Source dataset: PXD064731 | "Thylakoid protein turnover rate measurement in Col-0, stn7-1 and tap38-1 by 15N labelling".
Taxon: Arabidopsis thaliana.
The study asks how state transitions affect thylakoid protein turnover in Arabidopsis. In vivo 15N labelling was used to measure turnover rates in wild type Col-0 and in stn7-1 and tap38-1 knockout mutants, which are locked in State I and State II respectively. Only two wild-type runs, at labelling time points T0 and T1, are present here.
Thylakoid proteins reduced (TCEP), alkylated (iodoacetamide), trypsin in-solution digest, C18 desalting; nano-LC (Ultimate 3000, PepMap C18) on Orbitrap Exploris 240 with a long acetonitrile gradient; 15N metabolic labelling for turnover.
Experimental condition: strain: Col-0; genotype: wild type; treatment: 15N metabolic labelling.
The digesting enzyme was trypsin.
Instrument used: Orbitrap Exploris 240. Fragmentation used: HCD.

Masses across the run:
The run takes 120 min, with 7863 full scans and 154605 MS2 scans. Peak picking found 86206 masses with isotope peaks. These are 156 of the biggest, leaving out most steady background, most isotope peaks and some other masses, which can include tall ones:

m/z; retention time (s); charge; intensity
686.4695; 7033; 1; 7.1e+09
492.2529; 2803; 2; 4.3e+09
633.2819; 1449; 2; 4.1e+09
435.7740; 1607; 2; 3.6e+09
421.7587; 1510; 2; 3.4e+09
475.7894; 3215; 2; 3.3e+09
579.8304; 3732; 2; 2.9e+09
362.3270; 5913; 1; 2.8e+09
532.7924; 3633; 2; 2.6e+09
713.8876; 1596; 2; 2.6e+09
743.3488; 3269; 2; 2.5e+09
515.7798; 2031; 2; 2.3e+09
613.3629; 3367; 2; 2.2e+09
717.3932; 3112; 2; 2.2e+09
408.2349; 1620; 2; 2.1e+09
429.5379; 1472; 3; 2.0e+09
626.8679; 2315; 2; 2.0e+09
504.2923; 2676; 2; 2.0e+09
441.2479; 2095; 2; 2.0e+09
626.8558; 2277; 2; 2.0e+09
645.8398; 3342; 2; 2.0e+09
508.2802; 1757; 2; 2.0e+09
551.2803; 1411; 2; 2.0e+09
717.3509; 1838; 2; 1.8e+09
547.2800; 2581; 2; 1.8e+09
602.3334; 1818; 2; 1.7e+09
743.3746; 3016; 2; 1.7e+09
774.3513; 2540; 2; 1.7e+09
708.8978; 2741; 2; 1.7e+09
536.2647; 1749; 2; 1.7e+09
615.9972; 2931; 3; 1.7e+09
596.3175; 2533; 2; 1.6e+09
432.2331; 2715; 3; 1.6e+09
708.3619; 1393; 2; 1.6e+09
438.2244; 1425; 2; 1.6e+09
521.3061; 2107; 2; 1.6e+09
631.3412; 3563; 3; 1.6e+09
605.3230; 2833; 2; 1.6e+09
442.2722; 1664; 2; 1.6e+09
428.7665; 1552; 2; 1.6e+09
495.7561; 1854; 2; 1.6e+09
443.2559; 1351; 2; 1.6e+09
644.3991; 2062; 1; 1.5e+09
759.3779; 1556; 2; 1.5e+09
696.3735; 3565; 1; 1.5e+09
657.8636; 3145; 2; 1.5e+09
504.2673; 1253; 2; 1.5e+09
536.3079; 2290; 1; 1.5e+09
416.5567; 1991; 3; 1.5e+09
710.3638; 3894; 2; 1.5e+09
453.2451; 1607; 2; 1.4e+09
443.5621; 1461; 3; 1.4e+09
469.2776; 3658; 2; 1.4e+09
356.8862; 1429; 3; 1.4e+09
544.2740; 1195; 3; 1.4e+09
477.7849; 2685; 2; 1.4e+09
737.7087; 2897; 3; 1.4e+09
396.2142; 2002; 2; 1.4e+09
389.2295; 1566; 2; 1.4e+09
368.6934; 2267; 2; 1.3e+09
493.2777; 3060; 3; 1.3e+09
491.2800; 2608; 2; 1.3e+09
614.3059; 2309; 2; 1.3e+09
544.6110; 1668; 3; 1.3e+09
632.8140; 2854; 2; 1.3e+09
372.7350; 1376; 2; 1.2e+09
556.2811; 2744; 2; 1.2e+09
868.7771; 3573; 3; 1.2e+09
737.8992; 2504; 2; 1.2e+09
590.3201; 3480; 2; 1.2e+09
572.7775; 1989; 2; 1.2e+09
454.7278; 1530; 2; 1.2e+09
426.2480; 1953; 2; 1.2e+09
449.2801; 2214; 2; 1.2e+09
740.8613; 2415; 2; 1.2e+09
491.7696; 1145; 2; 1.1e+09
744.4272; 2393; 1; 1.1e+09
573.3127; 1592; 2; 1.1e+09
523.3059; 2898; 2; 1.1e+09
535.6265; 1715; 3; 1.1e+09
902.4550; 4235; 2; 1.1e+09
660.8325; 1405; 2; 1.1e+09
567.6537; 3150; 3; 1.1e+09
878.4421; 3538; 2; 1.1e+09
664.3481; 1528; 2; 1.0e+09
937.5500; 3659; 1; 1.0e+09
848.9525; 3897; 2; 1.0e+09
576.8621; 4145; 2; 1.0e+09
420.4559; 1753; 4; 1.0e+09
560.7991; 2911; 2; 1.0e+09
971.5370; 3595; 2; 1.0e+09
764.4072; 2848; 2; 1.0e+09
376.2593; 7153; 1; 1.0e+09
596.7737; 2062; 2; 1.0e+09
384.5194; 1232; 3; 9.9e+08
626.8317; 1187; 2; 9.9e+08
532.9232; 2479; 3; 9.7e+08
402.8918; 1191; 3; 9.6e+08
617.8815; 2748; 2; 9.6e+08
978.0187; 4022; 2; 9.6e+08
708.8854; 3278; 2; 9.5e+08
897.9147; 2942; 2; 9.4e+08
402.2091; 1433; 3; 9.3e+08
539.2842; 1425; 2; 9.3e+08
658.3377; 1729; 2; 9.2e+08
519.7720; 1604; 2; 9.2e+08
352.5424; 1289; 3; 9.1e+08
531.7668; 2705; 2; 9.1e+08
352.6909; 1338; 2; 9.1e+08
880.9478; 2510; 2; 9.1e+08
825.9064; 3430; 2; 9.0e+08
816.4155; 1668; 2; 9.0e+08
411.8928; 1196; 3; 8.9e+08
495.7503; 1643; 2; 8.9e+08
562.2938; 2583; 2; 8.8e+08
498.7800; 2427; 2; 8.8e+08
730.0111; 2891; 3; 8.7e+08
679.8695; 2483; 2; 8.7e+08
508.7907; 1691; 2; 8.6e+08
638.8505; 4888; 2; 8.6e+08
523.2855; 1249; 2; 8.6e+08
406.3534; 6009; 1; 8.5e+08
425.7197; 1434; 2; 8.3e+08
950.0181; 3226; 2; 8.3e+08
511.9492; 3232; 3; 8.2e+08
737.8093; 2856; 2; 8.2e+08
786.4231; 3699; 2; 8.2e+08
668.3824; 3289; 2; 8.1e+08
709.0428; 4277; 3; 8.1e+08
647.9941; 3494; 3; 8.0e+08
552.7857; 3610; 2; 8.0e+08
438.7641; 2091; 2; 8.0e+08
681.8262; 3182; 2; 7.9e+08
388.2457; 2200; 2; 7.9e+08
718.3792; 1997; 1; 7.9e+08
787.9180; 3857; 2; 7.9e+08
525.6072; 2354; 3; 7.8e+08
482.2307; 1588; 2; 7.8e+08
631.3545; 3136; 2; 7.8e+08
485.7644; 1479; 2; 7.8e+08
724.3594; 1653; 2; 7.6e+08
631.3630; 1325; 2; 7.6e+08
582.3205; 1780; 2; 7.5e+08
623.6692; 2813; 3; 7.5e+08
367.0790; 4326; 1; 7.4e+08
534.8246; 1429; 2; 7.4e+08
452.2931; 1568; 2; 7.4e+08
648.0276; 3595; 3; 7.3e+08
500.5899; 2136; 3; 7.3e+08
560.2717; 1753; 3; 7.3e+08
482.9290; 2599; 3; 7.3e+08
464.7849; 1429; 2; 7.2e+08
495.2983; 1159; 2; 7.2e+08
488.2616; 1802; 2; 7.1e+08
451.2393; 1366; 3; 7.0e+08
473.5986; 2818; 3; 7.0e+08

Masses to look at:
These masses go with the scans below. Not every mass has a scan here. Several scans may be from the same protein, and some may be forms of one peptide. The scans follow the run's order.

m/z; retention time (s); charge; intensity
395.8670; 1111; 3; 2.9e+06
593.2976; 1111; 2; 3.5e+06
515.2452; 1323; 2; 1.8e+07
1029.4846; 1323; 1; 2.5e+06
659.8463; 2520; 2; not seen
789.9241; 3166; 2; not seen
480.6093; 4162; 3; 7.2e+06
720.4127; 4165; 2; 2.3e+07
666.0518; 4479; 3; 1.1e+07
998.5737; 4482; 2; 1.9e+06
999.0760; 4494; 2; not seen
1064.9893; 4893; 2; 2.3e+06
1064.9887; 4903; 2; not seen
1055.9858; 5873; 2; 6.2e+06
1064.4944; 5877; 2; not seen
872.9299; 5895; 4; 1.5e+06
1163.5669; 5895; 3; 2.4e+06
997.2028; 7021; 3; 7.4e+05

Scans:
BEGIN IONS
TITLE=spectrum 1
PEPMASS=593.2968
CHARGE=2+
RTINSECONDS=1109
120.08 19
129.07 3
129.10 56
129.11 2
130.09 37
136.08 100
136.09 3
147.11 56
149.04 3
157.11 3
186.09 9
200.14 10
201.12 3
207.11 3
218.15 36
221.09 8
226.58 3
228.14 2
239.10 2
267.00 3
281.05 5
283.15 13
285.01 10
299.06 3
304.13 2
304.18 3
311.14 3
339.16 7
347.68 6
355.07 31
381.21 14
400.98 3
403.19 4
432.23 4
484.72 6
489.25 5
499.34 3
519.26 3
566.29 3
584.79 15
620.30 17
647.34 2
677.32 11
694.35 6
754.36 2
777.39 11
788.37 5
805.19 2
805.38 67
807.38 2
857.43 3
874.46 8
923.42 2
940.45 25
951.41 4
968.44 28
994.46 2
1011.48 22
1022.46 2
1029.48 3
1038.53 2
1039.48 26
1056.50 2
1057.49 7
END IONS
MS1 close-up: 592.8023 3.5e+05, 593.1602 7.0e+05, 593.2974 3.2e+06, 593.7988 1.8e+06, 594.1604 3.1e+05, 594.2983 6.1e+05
Shortlist:
1. RFQGMGQYAK	high, 99%
Protein: AT5g37360/MNJ8_150 (MNJ8.18, Q93Z11)
Identified fragments:
136.08 immonium Y
805.38 b7
147.11 y1
129.10 y1-H2O
130.09 y1-NH3
218.15 y2
968.44 b8
1039.48 b9
940.45 a8
1011.48 a9
120.08 immonium F
620.30 b5
584.79 parent-NH3^2
381.21 y3
677.32 b6
777.39 a7
200.14 y2-H2O
186.09 int(QG)
339.16 b6^2
484.72 b8^2
489.25 b4
403.19 b7^2
432.23 b3
951.41 b8-NH3
566.29 y5
1029.48 y9
201.12 y2-NH3
304.18 b2
754.36 y7
1022.46 b9-NH3
129.11 a1

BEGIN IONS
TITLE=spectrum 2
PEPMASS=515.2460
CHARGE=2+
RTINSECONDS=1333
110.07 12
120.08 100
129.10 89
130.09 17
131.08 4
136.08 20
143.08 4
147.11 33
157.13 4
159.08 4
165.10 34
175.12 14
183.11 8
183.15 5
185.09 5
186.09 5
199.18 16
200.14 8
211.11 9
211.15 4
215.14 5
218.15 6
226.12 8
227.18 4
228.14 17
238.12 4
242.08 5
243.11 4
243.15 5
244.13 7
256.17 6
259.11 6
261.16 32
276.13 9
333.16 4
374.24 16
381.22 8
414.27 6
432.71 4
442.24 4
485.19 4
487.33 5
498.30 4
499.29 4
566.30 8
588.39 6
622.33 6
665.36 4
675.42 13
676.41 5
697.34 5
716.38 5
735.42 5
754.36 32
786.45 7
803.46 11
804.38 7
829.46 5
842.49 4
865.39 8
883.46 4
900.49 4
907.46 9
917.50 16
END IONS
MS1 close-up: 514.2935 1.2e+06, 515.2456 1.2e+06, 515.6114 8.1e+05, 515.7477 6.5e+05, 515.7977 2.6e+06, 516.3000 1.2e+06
Compared with scan 1, the neutral mass is about 156.10 Da lighter. Shared peaks include scan 1's y1, y2, y3, y5 and y7. Shifted by that mass: that scan's b3 to 276.13 (b2 here), b4 to 333.16 (b3 here).
Shortlist:
1. FQGMGQYAK	high, 99%
Protein: AT5g37360/MNJ8_150 (MNJ8.18, Q93Z11)
Identified fragments:
120.08 immonium F
129.10 y1-H2O
147.11 y1
754.36 y7
136.08 immonium Y
130.09 y1-NH3
276.13 b2
200.14 y2-H2O
865.39 y8-NH3
566.30 y5
381.22 y3
218.15 y2
259.11 b2-NH3
697.34 y6
333.16 b3

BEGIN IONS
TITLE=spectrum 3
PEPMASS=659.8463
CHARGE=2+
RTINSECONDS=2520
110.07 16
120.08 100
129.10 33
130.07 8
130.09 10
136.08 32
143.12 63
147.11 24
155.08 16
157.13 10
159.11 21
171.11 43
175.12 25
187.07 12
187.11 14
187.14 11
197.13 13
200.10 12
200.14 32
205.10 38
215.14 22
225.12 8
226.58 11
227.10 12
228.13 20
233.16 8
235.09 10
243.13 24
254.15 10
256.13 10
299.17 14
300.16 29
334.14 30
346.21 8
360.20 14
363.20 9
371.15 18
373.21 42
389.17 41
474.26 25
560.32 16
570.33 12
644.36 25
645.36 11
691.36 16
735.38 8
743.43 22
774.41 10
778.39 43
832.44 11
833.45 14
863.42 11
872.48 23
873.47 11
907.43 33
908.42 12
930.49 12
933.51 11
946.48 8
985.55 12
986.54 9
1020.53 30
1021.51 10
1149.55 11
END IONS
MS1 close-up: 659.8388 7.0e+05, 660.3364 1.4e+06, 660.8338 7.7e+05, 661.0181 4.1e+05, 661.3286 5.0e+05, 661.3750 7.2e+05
Shortlist:
1. FGELQ(+0.98)VAVTPEK	high, 99%
Protein: AT5g37360/MNJ8_150 (MNJ8.18, Q93Z11)
Identified fragments:
120.08 immonium F
373.21 y3
205.10 b2
129.10 y1-H2O
334.14 b3
300.16 int(GEL)
474.26 y4
644.36 y6
147.11 y1
872.48 y8
743.43 y7
985.55 y9
130.09 y1-NH3

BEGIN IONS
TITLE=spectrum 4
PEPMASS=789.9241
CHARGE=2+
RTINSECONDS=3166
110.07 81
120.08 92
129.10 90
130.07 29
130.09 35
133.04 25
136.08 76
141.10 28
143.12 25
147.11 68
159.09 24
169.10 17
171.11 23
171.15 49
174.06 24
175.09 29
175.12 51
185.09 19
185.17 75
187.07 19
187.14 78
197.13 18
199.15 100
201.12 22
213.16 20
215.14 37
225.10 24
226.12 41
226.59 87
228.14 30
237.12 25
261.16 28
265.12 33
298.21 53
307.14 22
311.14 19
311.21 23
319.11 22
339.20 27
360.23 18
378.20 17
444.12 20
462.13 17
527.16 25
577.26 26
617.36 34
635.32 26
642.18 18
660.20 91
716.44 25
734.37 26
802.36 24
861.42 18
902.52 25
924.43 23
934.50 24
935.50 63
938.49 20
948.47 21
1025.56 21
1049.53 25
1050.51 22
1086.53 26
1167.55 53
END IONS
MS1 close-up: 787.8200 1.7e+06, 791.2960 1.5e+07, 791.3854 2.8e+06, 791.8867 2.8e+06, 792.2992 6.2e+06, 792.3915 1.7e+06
Shortlist:
1. IGSTGNFWVASVVNK	fairly high, 85%
Protein: Protein STRICTOSIDINE SYNTHASE-LIKE 12 (SSL12, P94111)
Identified fragments:
120.08 immonium F
129.10 y1-H2O
147.11 y1
130.09 y1-NH3
617.36 y6
261.16 y2
716.44 y7
143.12 a2
902.52 y8
159.09 immonium W
171.11 b2
360.23 y3

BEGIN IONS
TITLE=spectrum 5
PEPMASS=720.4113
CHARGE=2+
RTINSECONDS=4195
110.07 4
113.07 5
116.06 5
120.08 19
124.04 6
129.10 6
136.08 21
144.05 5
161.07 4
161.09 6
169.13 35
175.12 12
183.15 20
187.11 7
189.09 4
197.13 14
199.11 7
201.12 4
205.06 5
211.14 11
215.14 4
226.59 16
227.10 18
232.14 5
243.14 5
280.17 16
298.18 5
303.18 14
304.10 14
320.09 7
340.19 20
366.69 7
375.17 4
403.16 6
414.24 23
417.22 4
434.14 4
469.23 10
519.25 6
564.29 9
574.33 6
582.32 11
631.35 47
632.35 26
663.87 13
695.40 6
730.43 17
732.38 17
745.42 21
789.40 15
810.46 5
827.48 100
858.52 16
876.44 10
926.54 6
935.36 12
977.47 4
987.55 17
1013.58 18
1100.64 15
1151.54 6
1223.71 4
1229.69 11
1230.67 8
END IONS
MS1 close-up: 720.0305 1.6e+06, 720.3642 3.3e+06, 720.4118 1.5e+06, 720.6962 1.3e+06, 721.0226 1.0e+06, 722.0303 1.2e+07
Shortlist:
1. LPELEILLTDGAR	high, 99%
Protein: AT5g37360/MNJ8_150 (MNJ8.18, Q93Z11)
Identified fragments:
745.42 y7
340.19 b3
183.15 a2
987.55 y9
858.52 y8
1100.64 y10
303.18 y3
663.87 y12^2
175.12 y1
582.32 b5
1229.69 y11
211.14 b2
469.23 int(PELE)
519.25 y5
695.40 b6
Another precursor seems to contribute: GMDVVDM(+15.99)GNPLSVPVGGATLGR, 3+, precursor 720.03. Ions: y2 232.14, b3 304.10, b4 403.16, y6 574.33, y7 631.35, y8 730.43, y9 827.48, y10 926.54, b9 935.36, y11 1013.58

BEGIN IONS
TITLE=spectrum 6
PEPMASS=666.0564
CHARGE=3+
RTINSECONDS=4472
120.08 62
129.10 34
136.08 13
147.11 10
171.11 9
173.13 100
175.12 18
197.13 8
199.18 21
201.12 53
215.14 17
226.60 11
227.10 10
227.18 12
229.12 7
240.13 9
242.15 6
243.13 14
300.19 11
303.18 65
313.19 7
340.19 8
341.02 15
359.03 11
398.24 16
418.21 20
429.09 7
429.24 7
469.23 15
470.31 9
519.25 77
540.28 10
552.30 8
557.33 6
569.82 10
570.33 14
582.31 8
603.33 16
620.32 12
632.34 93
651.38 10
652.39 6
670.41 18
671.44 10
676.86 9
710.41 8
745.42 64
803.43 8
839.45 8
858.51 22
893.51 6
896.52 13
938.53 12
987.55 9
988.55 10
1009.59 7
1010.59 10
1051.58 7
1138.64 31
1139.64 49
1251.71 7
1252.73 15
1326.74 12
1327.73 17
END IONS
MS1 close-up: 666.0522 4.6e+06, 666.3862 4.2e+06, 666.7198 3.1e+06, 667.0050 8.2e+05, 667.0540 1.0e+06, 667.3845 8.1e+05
Relative to scan 5, the neutral mass is about 556.34 Da heavier. Shared peaks include scan 5's y1, y3, y5, y7, y8 and y9. Moved by the same mass: that scan's b3 to 896.52 (b8 here), b5 to 1138.64 (b10 here), b6 to 1251.71 (b11 here).
Shortlist:
1. SLVEKLPELEILLTDGAR	high, 99%
Protein: AT5g37360/MNJ8_150 (MNJ8.18, Q93Z11)
Identified fragments:
173.13 a2
632.34 y6
519.25 y5
303.18 y3
745.42 y7
201.12 b2
1138.64 b10
858.51 y8
199.18 int(IL-CO)
418.21 y4
670.41 b6
175.12 y1
1327.73 y12 13C
215.14 int(LT)
469.23 int(PELE)
570.33 b10^2 13C
243.13 int(EL)
896.52 b8
227.18 int(IL)
1326.74 y12
300.19 b3
569.82 b10^2
227.10 int(PE)
987.55 y9
197.13 int(LT-H2O)
340.19 int(LPE)
429.24 b4
1251.71 b11
229.12 int(VE)
1009.59 b9
557.33 b5

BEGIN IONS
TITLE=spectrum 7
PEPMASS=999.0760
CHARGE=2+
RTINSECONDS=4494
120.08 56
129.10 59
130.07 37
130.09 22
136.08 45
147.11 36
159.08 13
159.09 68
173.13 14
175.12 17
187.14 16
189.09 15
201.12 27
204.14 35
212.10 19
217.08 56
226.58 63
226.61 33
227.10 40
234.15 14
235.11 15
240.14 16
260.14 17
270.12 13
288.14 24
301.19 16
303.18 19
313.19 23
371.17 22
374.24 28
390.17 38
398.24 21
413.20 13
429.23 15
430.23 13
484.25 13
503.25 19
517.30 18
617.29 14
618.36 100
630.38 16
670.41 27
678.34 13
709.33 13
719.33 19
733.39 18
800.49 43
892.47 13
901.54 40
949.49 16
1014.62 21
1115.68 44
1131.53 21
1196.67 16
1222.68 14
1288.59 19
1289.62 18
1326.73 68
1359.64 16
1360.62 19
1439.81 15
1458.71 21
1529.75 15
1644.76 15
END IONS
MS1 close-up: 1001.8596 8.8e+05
Shortlist:
1. SLVEKLPELEILLTDGAR with an M+1 precursor	medium, 65%
Protein: AT5g37360/MNJ8_150 (MNJ8.18, Q93Z11), if the peptide is right
Identified fragments:
1326.73 y12
670.41 b6
201.12 b2
303.18 y3
175.12 y1
429.23 b4
1439.81 y13
173.13 a2

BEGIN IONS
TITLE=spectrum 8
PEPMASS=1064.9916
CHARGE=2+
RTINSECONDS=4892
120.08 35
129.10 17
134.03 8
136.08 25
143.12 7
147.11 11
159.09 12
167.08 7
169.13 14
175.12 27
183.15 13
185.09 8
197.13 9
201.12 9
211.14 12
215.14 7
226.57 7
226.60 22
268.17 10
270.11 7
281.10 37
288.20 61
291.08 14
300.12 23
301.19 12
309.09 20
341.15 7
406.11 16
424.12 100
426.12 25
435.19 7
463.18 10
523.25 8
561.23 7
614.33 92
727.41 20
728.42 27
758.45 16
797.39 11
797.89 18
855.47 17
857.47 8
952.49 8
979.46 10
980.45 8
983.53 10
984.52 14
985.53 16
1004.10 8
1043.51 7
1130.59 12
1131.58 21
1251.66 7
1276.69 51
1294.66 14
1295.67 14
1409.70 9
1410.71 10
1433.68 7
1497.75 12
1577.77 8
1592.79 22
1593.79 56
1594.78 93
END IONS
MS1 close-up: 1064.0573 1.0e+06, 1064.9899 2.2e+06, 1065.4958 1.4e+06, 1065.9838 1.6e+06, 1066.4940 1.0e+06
Shortlist: unassigned

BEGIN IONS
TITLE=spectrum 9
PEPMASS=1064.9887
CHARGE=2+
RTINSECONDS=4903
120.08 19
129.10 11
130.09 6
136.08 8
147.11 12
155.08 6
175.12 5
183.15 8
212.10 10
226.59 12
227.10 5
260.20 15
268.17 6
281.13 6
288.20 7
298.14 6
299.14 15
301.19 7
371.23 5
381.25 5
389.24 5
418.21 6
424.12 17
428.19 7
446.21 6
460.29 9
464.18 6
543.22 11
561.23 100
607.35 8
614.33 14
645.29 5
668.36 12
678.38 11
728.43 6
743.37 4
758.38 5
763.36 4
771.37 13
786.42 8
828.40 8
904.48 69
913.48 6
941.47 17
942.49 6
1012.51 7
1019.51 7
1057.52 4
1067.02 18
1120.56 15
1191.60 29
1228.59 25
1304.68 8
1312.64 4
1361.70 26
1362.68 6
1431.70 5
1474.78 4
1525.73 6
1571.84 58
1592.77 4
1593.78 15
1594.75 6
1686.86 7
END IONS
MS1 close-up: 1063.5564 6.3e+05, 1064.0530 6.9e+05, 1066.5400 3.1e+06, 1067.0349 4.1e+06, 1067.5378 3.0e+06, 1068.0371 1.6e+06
Shortlist: unknown

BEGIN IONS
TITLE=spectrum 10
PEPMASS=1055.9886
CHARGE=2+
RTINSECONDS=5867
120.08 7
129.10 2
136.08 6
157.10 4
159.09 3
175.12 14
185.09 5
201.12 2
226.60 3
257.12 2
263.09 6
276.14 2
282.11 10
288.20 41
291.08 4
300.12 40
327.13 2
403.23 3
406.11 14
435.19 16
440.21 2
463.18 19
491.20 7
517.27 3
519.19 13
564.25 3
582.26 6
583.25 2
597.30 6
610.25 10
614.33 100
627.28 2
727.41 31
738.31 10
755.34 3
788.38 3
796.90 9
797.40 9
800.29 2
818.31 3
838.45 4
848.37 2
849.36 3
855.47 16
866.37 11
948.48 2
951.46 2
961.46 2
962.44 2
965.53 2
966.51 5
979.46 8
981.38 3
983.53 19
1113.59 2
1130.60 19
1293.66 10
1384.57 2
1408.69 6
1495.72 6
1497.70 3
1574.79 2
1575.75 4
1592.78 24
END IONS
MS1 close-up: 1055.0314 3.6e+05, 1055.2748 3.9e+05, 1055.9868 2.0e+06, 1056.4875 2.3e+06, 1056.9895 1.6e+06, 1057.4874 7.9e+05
Shortlist:
1. C(+39.99)FDLPSDYFQQLPNDLR	medium, 75%
Protein: AT5g37360/MNJ8_150 (MNJ8.18, Q93Z11), if the peptide is right
Identified fragments:
614.33 y5
288.20 y2
300.12 int(PSD)
727.41 y6
1592.78 y13
983.53 y8
463.18 int(PSDY)
1130.60 y9
855.47 y7
406.11 b3
175.12 y1
519.19 b4
738.31 int(PSDYFQ)
1293.66 y10
282.11 int(PSD-H2O)
610.25 int(PSDYF)
797.40 y13^2 13C
796.90 y13^2
491.20 a4
120.08 immonium F
263.09 a2
1408.69 y11
1495.72 y12
136.08 immonium Y
597.30 y5-NH3
966.51 y8-NH3
185.09 int(PS)
291.08 b2
838.45 y7-NH3
1575.75 y13-NH3
157.10 int(PS-CO)
788.38 y13-NH3^2
403.23 y3
818.31 b7
517.27 y4
276.14 int(FQ)
257.12 int(QQ)
800.29 b7-H2O
327.13 int(PND)
965.53 y8-H2O
440.21 int(LPND)
1384.57 b11

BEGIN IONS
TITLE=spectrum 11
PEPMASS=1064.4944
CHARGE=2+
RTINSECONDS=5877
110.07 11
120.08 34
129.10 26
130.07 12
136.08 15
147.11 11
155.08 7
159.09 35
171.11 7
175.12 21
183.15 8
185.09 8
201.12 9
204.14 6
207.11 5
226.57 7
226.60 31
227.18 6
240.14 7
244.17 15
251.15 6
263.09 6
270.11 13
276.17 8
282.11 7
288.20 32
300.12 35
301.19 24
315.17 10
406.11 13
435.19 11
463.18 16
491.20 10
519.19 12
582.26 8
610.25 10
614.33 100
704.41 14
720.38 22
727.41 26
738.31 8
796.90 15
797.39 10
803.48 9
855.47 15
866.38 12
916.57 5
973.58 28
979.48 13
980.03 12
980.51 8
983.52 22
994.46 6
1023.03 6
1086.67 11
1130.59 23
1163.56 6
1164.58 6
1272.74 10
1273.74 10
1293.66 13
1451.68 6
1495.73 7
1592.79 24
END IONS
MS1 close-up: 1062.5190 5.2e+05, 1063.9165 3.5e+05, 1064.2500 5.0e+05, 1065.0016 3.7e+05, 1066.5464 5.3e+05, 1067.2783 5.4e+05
Shortlist:
1. C(+57.02)FDLPSDYFQQLPNDLR	high, 99%
Protein: AT5g37360/MNJ8_150 (MNJ8.18, Q93Z11)
Identified fragments:
614.33 y5
300.12 int(PSD)
120.08 immonium F
288.20 y2
727.41 y6
1592.79 y13
1130.59 y9
983.52 y8
175.12 y1
463.18 int(PSDY)
855.47 y7
136.08 immonium Y
796.90 y13^2
1293.66 y10
610.25 int(PSDYF)
738.31 int(PSDYFQ)
1495.73 y12
282.11 int(PSD-H2O)
Another precursor seems to contribute: LGSFSLNSLLLSPSSNNWWLGLVGQFKPK, 3+, precursor 1063.92. Ions: y1 147.11, b2 171.11, y2 244.17, y6 704.41, y7 803.48, y9 973.58, y10 1086.67, y11 1272.74

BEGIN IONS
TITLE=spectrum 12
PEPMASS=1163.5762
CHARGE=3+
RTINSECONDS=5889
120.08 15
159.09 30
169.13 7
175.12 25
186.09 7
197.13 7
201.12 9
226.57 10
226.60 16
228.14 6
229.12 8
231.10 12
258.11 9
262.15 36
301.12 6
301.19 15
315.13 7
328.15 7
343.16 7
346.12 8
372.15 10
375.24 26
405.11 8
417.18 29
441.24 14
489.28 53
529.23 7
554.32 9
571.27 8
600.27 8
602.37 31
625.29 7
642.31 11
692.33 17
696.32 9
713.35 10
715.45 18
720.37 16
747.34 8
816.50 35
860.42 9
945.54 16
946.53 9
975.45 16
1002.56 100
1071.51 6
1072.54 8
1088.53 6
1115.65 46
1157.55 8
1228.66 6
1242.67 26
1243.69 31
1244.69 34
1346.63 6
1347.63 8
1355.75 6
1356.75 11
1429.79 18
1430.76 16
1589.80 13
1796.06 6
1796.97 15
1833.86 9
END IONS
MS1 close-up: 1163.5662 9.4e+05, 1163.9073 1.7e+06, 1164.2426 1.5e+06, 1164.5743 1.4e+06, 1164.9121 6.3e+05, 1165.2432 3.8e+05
Shortlist:
1. LDLNDAAFDLSNGPVIDEC(+57.02)GQELGETLLNLSR	high, 99%
Protein: AT5g37360/MNJ8_150 (MNJ8.18, Q93Z11)
Identified fragments:
1002.56 y9
489.28 y4
1115.65 y10
262.15 y2
816.50 y7
1244.69 y11
602.37 y5
375.24 y3
175.12 y1
1429.79 y13
715.45 y6
975.45 b9
945.54 y8
120.08 immonium F
1589.80 y14
231.10 int(ET)
642.31 b6
372.15 int(NDAA)
713.35 b7
696.32 b7-NH3
860.42 b8
201.12 a2
1833.86 y16
258.11 int(QE)
571.27 b5
229.12 b2
405.11 int(DEC(+57.02))
346.12 int(C(+57.02)GQ)
1157.55 y21^2
1347.63 b13 13C
186.09 int(GQ)
197.13 int(PV)
169.13 int(PV-CO)
315.13 int(GQE)
625.29 b6-NH3
343.16 int(DLN)
1071.51 b10-NH3
1088.53 b10
1346.63 b13
228.14 int(LN)
301.12 int(NDA)

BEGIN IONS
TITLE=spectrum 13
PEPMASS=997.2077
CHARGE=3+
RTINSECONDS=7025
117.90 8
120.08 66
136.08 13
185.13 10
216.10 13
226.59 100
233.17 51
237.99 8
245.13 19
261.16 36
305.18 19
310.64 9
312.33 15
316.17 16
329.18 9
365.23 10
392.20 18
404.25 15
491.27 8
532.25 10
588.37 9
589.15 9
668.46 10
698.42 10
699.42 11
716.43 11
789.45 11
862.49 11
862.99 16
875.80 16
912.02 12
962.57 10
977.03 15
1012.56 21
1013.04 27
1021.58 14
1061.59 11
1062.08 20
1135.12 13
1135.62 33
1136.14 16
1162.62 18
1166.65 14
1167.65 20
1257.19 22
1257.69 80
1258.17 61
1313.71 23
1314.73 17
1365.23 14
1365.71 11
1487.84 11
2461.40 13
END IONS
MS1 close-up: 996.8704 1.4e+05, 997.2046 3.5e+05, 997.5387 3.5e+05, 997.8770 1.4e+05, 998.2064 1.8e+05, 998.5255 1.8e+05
Shortlist: no peptide assigned

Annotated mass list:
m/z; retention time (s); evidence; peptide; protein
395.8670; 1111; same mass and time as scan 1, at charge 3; RFQGMGQYAK; MNJ8.18
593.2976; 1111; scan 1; RFQGMGQYAK; MNJ8.18
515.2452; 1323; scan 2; FQGMGQYAK; MNJ8.18
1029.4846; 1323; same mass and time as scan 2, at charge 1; FQGMGQYAK; MNJ8.18
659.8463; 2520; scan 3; FGELQ(+0.98)VAVTPEK; MNJ8.18
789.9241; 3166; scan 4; IGSTGNFWVASVVNK; SSL12
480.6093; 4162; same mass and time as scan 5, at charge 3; LPELEILLTDGAR; MNJ8.18
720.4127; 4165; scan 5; LPELEILLTDGAR; MNJ8.18
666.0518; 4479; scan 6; SLVEKLPELEILLTDGAR; MNJ8.18
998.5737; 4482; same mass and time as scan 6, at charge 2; SLVEKLPELEILLTDGAR; MNJ8.18
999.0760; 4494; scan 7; SLVEKLPELEILLTDGAR with an M+1 precursor (uncertain); MNJ8.18, if the peptide is right
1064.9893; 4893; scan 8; unknown; -
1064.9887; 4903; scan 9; unknown; -
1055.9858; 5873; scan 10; C(+39.99)FDLPSDYFQQLPNDLR (uncertain); MNJ8.18, if the peptide is right
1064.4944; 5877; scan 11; C(+57.02)FDLPSDYFQQLPNDLR; MNJ8.18
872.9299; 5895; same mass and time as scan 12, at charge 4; LDLNDAAFDLSNGPVIDEC(+57.02)GQELGETLLNLSR; MNJ8.18
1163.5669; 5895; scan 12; LDLNDAAFDLSNGPVIDEC(+57.02)GQELGETLLNLSR; MNJ8.18
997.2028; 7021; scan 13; unknown; -

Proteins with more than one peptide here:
- Scans 1, 2, 3, 5, 6, 11 and 12: 7 peptides of AT5g37360/MNJ8_150 (MNJ8.18, Q93Z11). These scans cover residues 82-130, 142-159, 172-181 and 220-231 of its 309 residues. Scans 7 and 10 may belong here too.